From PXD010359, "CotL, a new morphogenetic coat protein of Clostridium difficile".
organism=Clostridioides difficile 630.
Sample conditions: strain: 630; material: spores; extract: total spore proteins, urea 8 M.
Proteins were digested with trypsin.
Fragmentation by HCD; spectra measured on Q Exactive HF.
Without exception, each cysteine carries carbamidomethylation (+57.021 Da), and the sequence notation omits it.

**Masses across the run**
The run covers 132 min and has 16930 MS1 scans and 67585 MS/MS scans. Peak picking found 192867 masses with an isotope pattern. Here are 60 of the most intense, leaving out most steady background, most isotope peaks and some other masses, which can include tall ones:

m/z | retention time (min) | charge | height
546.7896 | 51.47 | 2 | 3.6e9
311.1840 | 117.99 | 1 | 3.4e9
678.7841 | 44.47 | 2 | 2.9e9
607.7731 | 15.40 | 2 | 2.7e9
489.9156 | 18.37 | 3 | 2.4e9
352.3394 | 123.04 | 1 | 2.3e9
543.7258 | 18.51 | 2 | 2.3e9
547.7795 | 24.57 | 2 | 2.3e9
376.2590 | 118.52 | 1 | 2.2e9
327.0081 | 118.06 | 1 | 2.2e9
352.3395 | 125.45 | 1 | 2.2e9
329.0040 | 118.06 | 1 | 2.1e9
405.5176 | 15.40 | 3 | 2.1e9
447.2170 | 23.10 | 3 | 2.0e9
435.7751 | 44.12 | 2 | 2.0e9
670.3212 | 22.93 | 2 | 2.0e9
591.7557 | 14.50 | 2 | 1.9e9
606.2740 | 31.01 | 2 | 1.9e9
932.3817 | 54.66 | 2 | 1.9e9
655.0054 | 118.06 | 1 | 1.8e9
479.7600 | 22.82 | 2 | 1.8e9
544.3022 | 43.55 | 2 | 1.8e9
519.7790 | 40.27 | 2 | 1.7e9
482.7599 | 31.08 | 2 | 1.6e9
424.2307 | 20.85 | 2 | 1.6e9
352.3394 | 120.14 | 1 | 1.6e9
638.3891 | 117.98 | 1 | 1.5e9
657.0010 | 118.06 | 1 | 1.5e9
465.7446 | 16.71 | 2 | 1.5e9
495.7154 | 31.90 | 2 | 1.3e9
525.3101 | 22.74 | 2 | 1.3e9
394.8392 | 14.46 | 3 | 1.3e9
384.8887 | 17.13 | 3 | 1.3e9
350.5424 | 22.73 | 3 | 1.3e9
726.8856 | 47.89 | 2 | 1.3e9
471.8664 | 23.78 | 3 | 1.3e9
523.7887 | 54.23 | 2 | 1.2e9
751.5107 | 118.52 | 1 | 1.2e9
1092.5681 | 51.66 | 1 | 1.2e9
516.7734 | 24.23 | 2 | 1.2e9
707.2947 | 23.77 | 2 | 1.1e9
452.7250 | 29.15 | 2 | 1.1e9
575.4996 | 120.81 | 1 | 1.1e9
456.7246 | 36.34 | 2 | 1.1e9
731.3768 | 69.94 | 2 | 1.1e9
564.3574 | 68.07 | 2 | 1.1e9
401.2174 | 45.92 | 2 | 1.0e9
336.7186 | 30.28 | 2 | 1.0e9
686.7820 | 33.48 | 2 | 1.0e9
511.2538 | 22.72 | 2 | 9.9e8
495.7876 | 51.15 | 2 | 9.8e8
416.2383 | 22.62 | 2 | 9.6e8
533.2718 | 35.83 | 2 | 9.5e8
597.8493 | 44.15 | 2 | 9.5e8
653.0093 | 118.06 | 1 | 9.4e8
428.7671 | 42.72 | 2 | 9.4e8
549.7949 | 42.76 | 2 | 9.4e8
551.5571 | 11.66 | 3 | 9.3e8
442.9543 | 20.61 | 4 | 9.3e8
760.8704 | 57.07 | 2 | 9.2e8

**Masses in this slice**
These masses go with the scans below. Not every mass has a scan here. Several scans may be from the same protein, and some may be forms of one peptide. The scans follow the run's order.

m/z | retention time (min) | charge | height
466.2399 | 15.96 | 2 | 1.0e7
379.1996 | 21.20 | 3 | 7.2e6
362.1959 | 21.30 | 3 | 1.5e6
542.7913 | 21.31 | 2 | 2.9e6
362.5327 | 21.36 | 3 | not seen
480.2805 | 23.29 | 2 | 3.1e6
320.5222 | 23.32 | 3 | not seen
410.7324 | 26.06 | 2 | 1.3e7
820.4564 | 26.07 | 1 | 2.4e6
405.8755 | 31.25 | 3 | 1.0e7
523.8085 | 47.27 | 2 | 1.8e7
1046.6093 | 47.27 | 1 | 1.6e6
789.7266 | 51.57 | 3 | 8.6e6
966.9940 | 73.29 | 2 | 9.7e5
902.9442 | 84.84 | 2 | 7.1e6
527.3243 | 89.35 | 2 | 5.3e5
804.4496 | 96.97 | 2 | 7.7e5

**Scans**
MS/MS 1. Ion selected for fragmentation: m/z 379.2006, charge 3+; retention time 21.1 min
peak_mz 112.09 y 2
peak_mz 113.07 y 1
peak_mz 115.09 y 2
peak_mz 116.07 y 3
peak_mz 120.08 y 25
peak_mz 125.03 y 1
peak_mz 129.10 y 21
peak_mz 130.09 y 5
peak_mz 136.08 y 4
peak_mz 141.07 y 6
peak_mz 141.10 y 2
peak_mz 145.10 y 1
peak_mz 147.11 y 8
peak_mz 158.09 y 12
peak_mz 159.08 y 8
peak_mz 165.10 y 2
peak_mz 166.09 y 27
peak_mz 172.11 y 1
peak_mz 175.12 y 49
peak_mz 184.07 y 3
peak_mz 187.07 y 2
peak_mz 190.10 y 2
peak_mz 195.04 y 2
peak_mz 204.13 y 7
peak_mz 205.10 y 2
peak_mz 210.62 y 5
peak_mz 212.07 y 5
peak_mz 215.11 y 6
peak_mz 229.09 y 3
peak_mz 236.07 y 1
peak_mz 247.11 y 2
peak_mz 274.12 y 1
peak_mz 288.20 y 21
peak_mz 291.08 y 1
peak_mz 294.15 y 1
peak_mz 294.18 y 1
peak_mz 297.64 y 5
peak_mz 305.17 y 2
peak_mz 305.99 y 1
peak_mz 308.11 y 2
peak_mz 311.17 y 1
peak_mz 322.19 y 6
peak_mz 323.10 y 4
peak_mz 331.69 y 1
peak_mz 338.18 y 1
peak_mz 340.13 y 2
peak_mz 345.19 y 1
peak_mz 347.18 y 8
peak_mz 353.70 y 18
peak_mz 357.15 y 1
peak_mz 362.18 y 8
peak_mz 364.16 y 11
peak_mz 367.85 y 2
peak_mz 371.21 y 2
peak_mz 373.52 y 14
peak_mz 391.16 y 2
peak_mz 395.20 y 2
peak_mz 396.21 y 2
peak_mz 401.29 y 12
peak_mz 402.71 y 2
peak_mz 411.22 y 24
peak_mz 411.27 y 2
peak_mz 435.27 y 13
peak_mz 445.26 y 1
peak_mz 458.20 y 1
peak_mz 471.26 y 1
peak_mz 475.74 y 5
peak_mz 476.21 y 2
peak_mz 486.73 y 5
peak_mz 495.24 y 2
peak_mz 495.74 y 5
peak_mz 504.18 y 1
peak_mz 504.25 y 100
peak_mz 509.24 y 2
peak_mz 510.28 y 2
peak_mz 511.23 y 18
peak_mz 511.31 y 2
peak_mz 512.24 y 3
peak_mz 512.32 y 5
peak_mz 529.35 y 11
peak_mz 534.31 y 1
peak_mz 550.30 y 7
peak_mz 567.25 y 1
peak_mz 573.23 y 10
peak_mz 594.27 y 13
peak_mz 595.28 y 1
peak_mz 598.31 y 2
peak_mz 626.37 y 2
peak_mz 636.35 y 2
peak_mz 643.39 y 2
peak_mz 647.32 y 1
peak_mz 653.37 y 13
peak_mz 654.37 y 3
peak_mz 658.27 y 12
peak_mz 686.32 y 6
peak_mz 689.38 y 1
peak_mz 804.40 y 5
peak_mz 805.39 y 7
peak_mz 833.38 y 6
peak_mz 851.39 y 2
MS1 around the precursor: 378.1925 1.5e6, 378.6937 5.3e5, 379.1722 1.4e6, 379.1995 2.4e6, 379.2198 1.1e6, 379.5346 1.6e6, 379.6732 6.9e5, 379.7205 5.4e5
Best match: KGEDRDLFR
Conf.: 0.50
Could also be: KGEDRDIFR (prob. 0.50)
I/L variants: identical fragment masses.
Fragment assignments (top candidate):
175.12	y1
322.19	y2
435.27	y3
550.30	y4
353.70	y5²⁺
411.22	y6²⁺
475.74	y7²⁺
504.25	y8²⁺
158.09	y1-NH3
689.38	y5-NH3
345.19	y5-NH3²⁺
804.40	y6-NH3
402.71	y6-NH3²⁺
495.74	y8-NH3²⁺
373.52	prec-NH3³⁺
159.08	int. GE-CO
187.07	int. GE
458.20	int. GEDR
112.09	R-NH3 immonium
120.08	F immonium

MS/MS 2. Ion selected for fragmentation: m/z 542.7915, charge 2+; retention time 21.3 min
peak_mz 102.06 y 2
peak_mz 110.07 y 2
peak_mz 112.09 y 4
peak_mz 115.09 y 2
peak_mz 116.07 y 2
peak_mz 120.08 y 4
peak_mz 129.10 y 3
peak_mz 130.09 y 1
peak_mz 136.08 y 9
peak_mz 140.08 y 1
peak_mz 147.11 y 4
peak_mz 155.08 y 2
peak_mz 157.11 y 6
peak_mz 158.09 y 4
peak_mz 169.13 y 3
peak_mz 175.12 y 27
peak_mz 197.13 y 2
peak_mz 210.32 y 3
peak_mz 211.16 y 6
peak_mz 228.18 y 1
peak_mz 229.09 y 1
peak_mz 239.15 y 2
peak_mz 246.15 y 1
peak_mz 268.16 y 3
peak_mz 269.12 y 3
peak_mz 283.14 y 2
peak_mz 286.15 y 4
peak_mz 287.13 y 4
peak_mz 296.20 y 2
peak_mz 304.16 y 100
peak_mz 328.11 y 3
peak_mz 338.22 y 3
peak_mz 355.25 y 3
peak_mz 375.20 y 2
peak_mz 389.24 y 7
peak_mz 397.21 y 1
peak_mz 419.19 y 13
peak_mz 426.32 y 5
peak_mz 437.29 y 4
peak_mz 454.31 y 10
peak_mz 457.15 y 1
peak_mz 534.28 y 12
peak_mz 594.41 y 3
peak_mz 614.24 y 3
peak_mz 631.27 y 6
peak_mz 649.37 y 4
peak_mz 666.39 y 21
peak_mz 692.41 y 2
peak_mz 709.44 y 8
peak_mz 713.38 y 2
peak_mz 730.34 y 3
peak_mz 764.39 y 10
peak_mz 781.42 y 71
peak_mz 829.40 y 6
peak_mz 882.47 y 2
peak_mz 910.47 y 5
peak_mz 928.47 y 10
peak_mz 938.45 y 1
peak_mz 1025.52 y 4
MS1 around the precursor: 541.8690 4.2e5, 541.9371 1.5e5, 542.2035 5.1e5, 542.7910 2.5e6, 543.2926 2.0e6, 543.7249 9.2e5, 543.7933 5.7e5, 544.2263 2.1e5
Best match: RVVVPDDER
Conf.: 0.99
Fragment assignments:
175.12	y1
304.16	y2
419.19	y3
631.27	y5
730.34	y6
829.40	y7
928.47	y8
355.25	b3
454.31	b4
666.39	b6
781.42	b7
910.47	b8
157.11	y1-H2O
158.09	y1-NH3
286.15	y2-H2O
287.13	y2-NH3
614.24	y5-NH3
239.15	b2-NH3
338.22	b3-NH3
437.29	b4-NH3
649.37	b6-NH3
764.39	b7-NH3
228.18	a2
426.32	a4
882.47	a8
534.28	prec-NH3²⁺
169.13	int. VP-CO
197.13	int. VP
296.20	int. VVP
328.11	int. PDD
457.15	int. PDDE
102.06	E immonium
112.09	R-NH3 immonium

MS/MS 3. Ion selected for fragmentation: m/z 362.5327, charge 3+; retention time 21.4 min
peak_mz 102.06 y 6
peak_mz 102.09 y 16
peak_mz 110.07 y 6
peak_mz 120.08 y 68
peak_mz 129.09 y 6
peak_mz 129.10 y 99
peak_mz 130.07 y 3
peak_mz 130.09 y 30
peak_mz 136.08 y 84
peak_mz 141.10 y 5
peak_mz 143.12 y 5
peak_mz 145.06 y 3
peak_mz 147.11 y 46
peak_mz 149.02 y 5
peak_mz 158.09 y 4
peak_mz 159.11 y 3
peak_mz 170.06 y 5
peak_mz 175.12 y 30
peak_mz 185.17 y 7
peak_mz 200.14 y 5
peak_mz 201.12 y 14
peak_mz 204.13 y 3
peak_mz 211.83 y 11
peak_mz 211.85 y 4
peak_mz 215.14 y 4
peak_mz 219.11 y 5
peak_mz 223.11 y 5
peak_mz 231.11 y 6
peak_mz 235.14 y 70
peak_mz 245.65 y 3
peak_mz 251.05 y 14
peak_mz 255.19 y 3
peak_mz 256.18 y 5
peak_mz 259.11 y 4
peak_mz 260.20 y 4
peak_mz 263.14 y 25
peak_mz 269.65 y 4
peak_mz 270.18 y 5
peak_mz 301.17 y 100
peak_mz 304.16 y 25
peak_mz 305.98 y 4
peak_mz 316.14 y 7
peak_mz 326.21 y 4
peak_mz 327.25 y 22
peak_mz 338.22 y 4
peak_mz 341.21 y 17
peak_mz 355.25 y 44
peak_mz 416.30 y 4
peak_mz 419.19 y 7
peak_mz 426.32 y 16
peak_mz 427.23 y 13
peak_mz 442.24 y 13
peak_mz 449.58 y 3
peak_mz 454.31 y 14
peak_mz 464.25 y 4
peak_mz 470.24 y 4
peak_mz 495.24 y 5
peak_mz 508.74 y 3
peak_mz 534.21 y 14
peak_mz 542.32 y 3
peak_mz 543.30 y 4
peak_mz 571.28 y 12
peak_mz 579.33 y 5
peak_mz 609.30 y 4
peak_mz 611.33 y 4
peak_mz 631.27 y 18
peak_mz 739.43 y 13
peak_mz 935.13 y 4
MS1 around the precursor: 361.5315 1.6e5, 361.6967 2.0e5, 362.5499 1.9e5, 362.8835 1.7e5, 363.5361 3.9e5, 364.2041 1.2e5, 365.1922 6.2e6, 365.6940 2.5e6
Best match: RVVVPDDER with an M+1 precursor
Conf.: 0.99
Fragment assignments:
175.12	y1
304.16	y2
419.19	y3
534.21	y4
631.27	y5
316.14	y5²⁺
256.18	b2
355.25	b3
454.31	b4
158.09	y1-NH3
327.25	a3
426.32	a4
102.06	E immonium

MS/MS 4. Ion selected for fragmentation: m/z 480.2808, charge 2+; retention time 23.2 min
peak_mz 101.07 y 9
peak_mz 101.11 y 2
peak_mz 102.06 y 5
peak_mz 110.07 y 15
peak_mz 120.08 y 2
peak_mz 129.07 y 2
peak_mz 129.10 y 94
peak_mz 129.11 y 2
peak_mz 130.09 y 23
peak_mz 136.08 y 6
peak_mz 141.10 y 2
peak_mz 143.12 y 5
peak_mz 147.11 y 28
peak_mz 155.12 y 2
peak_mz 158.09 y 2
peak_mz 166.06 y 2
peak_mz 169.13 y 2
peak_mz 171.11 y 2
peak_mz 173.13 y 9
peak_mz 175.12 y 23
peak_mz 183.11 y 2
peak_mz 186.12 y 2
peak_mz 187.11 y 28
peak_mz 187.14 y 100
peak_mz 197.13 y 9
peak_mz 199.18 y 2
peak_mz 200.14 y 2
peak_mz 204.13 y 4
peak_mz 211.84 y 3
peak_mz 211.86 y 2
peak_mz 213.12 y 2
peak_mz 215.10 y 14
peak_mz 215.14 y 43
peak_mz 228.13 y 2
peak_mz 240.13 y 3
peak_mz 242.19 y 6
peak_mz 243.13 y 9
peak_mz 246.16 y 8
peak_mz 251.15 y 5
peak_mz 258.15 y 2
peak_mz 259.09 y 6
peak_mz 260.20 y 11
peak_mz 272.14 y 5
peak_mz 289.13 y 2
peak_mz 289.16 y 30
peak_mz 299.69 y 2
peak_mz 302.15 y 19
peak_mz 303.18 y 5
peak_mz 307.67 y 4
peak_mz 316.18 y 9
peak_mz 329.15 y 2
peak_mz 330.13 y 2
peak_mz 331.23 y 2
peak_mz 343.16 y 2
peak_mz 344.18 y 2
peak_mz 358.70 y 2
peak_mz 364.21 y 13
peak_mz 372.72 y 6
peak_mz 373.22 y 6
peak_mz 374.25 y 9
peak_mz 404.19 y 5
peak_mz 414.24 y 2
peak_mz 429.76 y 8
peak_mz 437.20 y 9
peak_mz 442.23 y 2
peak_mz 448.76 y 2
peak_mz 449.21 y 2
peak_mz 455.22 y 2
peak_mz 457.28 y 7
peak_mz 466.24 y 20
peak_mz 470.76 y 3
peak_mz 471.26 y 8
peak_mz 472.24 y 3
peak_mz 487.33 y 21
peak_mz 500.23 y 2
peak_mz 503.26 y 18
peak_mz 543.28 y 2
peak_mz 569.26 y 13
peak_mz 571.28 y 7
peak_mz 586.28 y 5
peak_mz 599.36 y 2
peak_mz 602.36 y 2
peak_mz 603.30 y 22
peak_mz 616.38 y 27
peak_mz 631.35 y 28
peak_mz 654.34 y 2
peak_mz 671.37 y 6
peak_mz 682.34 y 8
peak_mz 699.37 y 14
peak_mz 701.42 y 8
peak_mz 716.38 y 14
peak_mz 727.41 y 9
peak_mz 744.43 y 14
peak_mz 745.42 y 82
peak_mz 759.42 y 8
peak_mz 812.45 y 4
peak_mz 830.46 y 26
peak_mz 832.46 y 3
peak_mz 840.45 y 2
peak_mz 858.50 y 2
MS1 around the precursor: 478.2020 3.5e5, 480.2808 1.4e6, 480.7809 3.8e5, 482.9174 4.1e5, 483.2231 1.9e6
Best match: TLEELKAR
Conf.: 0.99
Fragment assignments:
175.12	y1
246.16	y2
374.25	y3
487.33	y4
616.38	y5
745.42	y6
373.22	y6²⁺
858.50	y7
429.76	y7²⁺
215.14	b2
344.18	b3
158.09	y1-NH3
599.36	y5-NH3
299.69	y5-H2O²⁺
727.41	y6-H2O
364.21	y6-H2O²⁺
197.13	b2-H2O
455.22	b4-H2O
187.14	a2
101.11	K immonium
102.06	E immonium
129.11	R immonium

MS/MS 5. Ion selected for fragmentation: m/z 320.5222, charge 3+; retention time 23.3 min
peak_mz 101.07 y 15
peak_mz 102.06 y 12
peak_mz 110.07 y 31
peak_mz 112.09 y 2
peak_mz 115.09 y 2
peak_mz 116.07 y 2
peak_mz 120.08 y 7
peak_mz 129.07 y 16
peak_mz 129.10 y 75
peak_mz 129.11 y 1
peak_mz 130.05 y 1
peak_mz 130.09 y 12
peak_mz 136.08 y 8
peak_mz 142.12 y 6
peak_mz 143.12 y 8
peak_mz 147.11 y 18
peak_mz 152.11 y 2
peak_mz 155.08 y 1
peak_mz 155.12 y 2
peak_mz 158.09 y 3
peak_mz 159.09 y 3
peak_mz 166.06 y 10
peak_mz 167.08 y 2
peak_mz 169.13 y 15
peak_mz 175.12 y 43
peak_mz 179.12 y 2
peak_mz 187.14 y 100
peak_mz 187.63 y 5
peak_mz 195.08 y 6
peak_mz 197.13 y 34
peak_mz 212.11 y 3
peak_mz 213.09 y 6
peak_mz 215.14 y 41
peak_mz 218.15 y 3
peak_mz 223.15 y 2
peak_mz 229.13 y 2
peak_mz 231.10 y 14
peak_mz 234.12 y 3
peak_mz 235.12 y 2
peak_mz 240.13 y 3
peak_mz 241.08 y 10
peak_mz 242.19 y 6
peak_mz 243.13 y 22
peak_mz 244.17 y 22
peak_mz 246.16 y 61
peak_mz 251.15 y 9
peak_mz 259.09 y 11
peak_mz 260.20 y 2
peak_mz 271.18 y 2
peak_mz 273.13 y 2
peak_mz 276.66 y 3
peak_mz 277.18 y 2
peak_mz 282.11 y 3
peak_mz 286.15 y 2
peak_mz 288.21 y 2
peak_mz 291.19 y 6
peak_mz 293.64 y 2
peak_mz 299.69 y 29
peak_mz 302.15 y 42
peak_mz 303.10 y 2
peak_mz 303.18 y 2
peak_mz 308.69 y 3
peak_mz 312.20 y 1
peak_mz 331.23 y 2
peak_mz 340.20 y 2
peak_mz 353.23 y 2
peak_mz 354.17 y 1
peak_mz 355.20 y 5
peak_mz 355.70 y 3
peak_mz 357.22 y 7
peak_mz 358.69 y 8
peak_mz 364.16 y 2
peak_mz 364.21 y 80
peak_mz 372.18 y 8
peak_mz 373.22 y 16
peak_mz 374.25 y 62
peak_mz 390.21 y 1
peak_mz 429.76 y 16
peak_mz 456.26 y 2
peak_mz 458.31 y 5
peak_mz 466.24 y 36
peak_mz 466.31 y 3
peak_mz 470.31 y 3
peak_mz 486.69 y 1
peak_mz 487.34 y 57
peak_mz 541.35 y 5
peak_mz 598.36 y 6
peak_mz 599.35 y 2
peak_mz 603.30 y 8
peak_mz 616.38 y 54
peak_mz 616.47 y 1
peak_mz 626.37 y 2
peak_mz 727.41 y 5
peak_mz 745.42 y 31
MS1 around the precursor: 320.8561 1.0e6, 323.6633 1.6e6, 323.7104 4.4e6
The same neutral mass as scan 4, in a different charge state and at about the same time. The peaks in common include scan 4's y1, y2, y3, y4, y5, y6, y6²⁺ and y7²⁺.
Best match: TLEELKAR
Conf.: 0.99
Fragment assignments:
175.12	y1
246.16	y2
374.25	y3
187.63	y3²⁺
487.34	y4
244.17	y4²⁺
616.38	y5
308.69	y5²⁺
745.42	y6
373.22	y6²⁺
429.76	y7²⁺
215.14	b2
158.09	y1-NH3
229.13	y2-NH3
357.22	y3-NH3
179.12	y3-NH3²⁺
470.31	y4-NH3
598.36	y5-H2O
599.35	y5-NH3
299.69	y5-H2O²⁺
727.41	y6-H2O
364.21	y6-H2O²⁺
197.13	b2-H2O
187.14	a2
231.10	int. EE-CO
241.08	int. EE-H2O
242.19	int. LK
243.13	int. LE
259.09	int. EE
354.17	int. LEE-H2O
372.18	int. LEE
102.06	E immonium
112.09	R-NH3 immonium
129.11	R immonium

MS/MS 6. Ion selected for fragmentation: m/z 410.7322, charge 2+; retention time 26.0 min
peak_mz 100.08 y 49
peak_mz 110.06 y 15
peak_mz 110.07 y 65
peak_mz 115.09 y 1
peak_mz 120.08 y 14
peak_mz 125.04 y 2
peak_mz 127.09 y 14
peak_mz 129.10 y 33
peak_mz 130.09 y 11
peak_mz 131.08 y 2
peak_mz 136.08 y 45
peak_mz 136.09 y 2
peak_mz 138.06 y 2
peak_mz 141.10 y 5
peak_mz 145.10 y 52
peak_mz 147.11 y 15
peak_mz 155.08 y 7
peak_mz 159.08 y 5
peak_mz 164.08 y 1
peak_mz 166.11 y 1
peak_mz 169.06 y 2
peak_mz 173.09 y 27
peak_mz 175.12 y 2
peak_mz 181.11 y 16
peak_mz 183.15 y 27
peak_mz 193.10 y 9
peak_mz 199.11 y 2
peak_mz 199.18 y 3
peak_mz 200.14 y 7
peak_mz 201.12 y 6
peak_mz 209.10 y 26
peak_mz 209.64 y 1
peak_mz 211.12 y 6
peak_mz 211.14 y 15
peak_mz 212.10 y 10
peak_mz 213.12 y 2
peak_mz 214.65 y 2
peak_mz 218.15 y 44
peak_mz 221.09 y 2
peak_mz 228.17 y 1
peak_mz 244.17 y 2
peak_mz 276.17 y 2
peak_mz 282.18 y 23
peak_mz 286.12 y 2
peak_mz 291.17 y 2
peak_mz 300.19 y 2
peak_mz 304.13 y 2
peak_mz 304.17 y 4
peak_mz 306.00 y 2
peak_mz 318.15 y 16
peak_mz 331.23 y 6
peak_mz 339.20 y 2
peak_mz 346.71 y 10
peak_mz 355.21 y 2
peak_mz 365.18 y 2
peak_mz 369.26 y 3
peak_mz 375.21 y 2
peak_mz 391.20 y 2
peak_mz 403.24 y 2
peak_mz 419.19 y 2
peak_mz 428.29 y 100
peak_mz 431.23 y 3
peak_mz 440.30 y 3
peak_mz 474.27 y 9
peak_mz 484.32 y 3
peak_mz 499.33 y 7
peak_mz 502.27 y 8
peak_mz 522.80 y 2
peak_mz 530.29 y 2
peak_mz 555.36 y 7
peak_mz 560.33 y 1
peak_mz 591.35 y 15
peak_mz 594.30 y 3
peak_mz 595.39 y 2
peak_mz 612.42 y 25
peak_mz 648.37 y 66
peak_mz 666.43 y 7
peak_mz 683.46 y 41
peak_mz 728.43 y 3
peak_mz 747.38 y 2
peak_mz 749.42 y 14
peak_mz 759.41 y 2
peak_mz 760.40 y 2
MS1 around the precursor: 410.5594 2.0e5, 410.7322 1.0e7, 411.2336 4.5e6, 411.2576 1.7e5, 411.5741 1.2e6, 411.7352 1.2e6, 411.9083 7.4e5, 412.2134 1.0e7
Best match: ATGYPIAK
Conf.: 0.99
Fragment assignments:
147.11	y1
218.15	y2
331.23	y3
428.29	y4
214.65	y4²⁺
591.35	y5
648.37	y6
749.42	y7
375.21	y7²⁺
173.09	b2
129.10	y1-H2O
130.09	y1-NH3
200.14	y2-H2O
201.12	y2-NH3
155.08	b2-H2O
212.10	b3-H2O
145.10	a2
131.08	int. TG-CO
159.08	int. TG
183.15	int. PI-CO
193.10	int. GY-CO
211.14	int. PI
221.09	int. GY
282.18	int. PIA
318.15	int. GYP
419.19	int. TGYP
431.23	int. GYPI
136.08	Y immonium

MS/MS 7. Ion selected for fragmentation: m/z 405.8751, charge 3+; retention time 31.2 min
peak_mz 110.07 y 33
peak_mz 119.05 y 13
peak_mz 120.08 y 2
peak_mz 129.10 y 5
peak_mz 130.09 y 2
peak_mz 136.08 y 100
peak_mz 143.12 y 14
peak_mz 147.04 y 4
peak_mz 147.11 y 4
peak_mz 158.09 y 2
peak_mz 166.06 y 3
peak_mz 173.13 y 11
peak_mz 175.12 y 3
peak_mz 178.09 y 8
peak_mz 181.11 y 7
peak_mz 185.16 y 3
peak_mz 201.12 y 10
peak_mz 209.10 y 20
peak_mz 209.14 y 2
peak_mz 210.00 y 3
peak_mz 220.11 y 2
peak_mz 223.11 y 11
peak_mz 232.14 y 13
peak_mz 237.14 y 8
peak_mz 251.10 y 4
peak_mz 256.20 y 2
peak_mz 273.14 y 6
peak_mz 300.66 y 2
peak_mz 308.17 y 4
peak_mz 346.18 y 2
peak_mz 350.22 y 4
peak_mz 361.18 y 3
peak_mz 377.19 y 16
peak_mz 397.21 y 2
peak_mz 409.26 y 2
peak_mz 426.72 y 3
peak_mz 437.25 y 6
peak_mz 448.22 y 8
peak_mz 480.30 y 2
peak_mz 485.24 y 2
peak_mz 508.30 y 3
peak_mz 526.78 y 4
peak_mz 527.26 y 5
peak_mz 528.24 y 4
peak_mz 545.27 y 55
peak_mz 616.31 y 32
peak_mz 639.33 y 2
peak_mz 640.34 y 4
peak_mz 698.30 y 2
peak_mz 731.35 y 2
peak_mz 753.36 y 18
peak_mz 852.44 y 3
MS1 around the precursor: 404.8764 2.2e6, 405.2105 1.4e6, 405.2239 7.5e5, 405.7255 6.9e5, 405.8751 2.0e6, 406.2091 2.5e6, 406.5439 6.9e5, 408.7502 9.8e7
Best match: YSLVHAPSEGR
Conf.: 0.99
Fragment assignments:
175.12	y1
232.14	y2
361.18	y3
448.22	y4
545.27	y5
273.14	y5²⁺
616.31	y6
753.36	y7
377.19	y7²⁺
852.44	y8
426.72	y8²⁺
526.78	y10²⁺
251.10	b2
300.66	b5²⁺
158.09	y1-NH3
527.26	y5-H2O
528.24	y5-NH3
346.18	b3-H2O
223.11	a2
173.13	int. SL-CO
181.11	int. HA-CO
201.12	int. SL
209.10	int. HA
209.14	int. VH-CO
237.14	int. VH
308.17	int. VHA
350.22	int. LVH
437.25	int. SLVH
110.07	H immonium
136.08	Y immonium

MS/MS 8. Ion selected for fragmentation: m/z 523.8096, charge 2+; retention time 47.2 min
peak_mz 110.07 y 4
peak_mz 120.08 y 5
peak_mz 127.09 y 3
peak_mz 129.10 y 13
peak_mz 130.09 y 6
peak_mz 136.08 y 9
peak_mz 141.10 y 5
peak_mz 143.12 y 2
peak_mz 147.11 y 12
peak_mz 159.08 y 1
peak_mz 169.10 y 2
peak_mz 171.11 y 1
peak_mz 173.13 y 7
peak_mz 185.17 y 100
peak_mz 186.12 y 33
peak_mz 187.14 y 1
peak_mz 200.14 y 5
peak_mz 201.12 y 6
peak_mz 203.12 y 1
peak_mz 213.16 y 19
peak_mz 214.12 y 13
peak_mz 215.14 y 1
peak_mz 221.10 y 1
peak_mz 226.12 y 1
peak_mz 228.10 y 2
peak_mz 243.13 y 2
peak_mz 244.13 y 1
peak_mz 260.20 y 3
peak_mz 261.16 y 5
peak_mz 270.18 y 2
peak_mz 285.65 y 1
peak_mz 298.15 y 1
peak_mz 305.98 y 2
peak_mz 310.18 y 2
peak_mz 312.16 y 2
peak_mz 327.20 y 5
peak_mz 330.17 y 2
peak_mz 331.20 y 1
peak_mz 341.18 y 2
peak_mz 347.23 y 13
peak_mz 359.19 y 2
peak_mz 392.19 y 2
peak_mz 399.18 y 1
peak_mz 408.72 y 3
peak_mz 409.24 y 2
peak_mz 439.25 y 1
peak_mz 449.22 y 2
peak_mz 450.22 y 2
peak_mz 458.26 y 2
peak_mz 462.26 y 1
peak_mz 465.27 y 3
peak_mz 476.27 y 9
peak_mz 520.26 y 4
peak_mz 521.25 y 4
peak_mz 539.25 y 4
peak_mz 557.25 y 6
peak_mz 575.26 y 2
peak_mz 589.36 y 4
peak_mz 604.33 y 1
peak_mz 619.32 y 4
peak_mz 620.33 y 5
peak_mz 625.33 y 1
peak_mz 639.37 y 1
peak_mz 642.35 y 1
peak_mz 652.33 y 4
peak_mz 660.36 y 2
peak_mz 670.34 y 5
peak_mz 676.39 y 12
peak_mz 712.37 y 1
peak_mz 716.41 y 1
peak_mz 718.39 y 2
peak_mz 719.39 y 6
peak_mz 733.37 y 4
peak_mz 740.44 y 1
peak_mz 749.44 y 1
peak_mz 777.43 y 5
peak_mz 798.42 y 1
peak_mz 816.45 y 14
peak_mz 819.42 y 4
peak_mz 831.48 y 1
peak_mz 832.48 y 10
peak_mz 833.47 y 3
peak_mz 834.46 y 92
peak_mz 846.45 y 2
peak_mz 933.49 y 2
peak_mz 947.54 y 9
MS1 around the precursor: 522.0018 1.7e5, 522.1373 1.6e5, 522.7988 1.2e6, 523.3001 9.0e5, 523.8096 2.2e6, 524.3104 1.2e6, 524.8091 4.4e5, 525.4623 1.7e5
Best match: VIGTSIESIK
Conf.: 0.99
Fragment assignments:
147.11	y1
260.20	y2
347.23	y3
476.27	y4
589.36	y5
676.39	y6
777.43	y7
834.46	y8
947.54	y9
213.16	b2
270.18	b3
458.26	b5
129.10	y1-H2O
130.09	y1-NH3
816.45	y8-H2O
408.72	y8-H2O²⁺
465.27	y9-H2O²⁺
185.17	a2
143.12	int. IG-CO
159.08	int. GT
171.11	int. IG
173.13	int. SI-CO
201.12	int. SI
215.14	int. IE-CO
243.13	int. IE
330.17	int. SIE
359.19	int. IGTS

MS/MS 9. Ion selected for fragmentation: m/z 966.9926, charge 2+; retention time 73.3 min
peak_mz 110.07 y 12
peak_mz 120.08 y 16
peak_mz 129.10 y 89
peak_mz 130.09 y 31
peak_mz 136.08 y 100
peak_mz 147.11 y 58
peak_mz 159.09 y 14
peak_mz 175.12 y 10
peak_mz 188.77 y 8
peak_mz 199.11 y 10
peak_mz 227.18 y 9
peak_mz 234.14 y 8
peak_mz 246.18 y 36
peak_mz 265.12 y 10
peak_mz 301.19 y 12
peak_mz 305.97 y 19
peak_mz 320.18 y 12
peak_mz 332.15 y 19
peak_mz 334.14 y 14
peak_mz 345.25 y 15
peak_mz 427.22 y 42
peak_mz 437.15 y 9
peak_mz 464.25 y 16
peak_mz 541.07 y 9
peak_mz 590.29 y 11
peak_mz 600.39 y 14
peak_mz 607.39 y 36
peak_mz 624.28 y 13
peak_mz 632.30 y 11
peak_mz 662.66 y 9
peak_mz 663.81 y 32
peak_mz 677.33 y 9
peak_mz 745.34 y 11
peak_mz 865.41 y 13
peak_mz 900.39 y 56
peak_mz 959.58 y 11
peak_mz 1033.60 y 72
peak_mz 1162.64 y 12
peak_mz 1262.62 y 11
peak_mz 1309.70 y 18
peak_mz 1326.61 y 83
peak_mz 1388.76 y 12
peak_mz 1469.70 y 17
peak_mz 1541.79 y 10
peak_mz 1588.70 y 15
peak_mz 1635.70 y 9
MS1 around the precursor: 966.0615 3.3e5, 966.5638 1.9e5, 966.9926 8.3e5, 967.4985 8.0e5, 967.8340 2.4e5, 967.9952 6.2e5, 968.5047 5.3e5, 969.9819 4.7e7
Best match: KTYACFEPTLDYVVVK
Conf.: 0.99
Fragment assignments:
147.11	y1
246.18	y2
345.25	y3
607.39	y5
1033.60	y9
1162.64	y10
1309.70	y11
464.25	b4
624.28	b5
900.39	b7
1326.61	b11
663.81	b11²⁺
745.34	b12²⁺
129.10	y1-H2O
130.09	y1-NH3
199.11	int. PT
265.12	int. TY
427.22	int. PTLD
437.15	int. CFE
120.08	F immonium
136.08	Y immonium

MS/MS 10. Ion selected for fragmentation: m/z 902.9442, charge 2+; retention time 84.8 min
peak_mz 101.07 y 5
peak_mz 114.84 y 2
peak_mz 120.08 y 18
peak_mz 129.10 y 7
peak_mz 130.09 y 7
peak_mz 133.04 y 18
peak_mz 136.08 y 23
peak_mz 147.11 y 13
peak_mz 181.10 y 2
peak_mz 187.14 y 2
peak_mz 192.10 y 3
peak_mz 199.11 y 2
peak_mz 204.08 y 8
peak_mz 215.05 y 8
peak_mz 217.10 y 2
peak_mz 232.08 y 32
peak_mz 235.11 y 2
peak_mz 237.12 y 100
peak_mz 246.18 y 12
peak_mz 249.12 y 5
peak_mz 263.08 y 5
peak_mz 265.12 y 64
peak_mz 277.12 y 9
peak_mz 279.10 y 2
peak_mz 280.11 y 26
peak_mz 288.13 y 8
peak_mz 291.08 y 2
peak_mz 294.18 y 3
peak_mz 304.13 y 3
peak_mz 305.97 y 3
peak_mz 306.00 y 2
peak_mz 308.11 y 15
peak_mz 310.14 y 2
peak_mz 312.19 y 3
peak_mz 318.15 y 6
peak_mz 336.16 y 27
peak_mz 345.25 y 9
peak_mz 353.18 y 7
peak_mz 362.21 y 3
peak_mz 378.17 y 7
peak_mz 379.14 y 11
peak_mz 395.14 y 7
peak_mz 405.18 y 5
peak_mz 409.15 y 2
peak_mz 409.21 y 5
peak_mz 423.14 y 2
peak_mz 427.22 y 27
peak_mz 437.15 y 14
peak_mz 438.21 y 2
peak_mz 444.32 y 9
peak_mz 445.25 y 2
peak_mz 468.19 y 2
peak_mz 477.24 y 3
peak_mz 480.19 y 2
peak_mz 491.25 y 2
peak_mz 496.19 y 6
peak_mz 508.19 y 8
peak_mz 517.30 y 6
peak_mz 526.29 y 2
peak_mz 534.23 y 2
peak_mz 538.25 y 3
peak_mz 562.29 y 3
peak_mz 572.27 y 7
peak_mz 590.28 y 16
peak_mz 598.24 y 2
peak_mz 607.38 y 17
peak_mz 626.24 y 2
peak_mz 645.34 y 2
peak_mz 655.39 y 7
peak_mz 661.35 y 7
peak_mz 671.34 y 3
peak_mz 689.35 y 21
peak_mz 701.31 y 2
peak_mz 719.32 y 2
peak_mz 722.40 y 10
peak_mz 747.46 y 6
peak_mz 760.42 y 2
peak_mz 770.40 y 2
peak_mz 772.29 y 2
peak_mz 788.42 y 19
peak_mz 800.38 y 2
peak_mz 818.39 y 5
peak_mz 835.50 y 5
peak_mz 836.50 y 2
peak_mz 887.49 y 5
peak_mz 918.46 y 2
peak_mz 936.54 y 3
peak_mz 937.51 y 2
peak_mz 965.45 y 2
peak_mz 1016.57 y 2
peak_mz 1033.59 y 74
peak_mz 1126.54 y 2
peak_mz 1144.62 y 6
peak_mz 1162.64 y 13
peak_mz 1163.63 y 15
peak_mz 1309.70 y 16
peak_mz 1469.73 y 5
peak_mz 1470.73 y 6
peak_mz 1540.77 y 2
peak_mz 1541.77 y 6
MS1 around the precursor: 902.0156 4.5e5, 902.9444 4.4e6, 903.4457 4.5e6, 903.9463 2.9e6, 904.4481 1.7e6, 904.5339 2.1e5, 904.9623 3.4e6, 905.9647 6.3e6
Relative to scan 9, the neutral mass is about 128.10 Da lighter. Shared peaks include scan 9's y1, y2, y3, y5, y9, y10 and y11. Moved by the same mass: that scan's b4 to 336.16 (b3 here), b5 to 496.19 (b4 here), b7 to 772.29 (b6 here).
Best match: TYACFEPTLDYVVVK
Conf.: 0.99
Fragment assignments:
147.11	y1
246.18	y2
345.25	y3
444.32	y4
607.38	y5
722.40	y6
835.50	y7
936.54	y8
1033.59	y9
517.30	y9²⁺
1162.64	y10
1309.70	y11
1469.73	y12
1540.77	y13
265.12	b2
336.16	b3
496.19	b4
772.29	b6
129.10	y1-H2O
130.09	y1-NH3
1016.57	y9-NH3
1144.62	y10-H2O
318.15	b3-H2O
237.12	a2
468.19	a4
181.10	int. PT-H2O
199.11	int. PT
204.08	int. AC-CO
232.08	int. AC
235.11	int. YA
249.12	int. FE-CO
277.12	int. FE
279.10	int. DY
280.11	int. CF-CO
294.18	int. PTL-H2O
308.11	int. CF
312.19	int. PTL
362.21	int. YVV
378.17	int. DYV
395.14	int. YAC
427.22	int. PTLD
437.15	int. CFE
477.24	int. DYVV
491.25	int. LDYV
508.19	int. ACFE
590.28	int. PTLDY
689.35	int. PTLDYV
120.08	F immonium
133.04	C(cam) immonium
136.08	Y immonium
1470.73	y12 iso1

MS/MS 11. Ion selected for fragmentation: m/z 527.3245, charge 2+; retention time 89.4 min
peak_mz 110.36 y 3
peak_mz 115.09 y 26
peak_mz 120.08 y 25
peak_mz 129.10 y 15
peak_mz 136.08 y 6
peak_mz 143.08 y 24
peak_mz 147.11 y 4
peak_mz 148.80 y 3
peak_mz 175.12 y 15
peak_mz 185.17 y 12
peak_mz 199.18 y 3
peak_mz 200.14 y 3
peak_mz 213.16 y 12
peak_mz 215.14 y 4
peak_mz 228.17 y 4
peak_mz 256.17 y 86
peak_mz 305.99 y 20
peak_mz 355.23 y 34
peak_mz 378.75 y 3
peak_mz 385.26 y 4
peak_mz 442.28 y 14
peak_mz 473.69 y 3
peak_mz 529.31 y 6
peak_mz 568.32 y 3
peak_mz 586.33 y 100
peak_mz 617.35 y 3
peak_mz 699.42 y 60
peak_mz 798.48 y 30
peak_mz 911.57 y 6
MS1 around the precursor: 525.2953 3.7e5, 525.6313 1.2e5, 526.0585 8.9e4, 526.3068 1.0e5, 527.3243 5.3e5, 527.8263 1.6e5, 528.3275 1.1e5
Best match: [+43.0058]-VIVLGSGPIR
Conf.: 0.85
Fragment assignments:
175.12	y1
385.26	y3
442.28	y4
529.31	y5
586.33	y6
699.42	y7
798.48	y8
911.57	y9
143.08	b1
256.17	b2
355.23	b3
568.32	y6-H2O
115.09	a1
228.17	a2
185.17	int. IV-CO
213.16	int. IV

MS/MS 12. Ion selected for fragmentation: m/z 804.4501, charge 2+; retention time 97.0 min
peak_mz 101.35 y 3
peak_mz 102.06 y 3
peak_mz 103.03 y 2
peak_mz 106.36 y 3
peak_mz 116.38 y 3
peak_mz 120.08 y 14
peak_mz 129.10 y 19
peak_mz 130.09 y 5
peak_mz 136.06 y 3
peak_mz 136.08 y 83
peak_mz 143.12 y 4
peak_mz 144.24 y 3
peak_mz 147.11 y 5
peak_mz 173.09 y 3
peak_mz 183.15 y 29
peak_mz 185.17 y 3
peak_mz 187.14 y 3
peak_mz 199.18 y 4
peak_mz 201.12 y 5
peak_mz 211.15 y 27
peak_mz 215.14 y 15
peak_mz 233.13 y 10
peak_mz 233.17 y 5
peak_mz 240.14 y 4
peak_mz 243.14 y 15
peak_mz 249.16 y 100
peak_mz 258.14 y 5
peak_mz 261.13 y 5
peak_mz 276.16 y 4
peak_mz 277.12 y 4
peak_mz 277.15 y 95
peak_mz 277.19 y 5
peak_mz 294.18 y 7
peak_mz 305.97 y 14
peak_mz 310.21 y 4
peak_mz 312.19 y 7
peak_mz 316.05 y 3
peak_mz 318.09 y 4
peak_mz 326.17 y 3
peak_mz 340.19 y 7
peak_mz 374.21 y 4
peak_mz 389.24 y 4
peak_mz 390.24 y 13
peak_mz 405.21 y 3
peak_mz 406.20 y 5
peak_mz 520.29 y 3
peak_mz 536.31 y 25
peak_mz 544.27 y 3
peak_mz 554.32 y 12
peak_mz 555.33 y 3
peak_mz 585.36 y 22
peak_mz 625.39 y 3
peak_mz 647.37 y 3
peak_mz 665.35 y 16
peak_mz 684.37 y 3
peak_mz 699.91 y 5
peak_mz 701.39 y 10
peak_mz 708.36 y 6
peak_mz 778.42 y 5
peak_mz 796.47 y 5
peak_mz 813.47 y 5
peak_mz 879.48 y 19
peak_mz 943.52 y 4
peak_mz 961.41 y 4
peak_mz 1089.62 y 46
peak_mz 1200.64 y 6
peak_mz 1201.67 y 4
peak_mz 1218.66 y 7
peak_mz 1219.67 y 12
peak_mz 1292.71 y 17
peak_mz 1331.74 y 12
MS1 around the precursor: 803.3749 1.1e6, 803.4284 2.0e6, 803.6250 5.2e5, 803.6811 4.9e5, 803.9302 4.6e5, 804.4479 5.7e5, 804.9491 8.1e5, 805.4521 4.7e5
Best match: IYIEPLTIEFIEK
Conf.: 0.99
Fragment assignments:
147.11	y1
276.16	y2
389.24	y3
536.31	y4
665.35	y5
778.42	y6
879.48	y7
1089.62	y9
1218.66	y10
1331.74	y11
277.15	b2
390.24	b3
1219.67	b10
129.10	y1-H2O
130.09	y1-NH3
258.14	y2-H2O
1200.64	y10-H2O
1201.67	b10-H2O
249.16	a2
183.15	int. PL-CO
187.14	int. LT-CO
211.15	int. PL
215.14	int. LT
243.14	int. IE
277.12	int. EF
294.18	int. PLT-H2O
312.19	int. PLT
340.19	int. IEP
406.20	int. YIE
554.32	int. PLTIE
701.39	int. PLTIEF
102.06	E immonium
120.08	F immonium
136.08	Y immonium

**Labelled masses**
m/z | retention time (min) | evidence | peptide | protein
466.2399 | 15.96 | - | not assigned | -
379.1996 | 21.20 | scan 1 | KGEDRDLFR (I or L uncertain) | carB1
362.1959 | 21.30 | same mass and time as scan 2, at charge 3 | RVVVPDDER | carB1
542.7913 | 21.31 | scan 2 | RVVVPDDER | carB1
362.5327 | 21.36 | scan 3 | RVVVPDDER with an M+1 precursor | carB1
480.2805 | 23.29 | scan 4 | TLEELKAR | carB1
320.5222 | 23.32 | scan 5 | TLEELKAR | carB1
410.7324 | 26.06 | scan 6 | ATGYPIAK | carB1
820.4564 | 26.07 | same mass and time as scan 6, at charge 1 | ATGYPIAK | carB1
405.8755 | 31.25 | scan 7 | YSLVHAPSEGR | carB1
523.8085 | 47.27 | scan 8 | VIGTSIESIK | carB1
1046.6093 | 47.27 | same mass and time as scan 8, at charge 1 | VIGTSIESIK | carB1
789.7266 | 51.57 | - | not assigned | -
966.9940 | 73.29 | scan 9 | KTYACFEPTLDYVVVK | carB1
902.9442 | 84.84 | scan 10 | TYACFEPTLDYVVVK | carB1
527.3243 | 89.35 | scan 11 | [+43.0058]-VIVLGSGPIR | a variant or close relative of carB1
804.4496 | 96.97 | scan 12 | IYIEPLTIEFIEK | carB1

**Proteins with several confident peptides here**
- Scans 1, 2, 3, 4, 5, 6, 7, 8, 9, 10, 11 and 12: 10 peptides of Carbamoyl phosphate synthase large chain (carB1, Q181J0) or of its close relatives.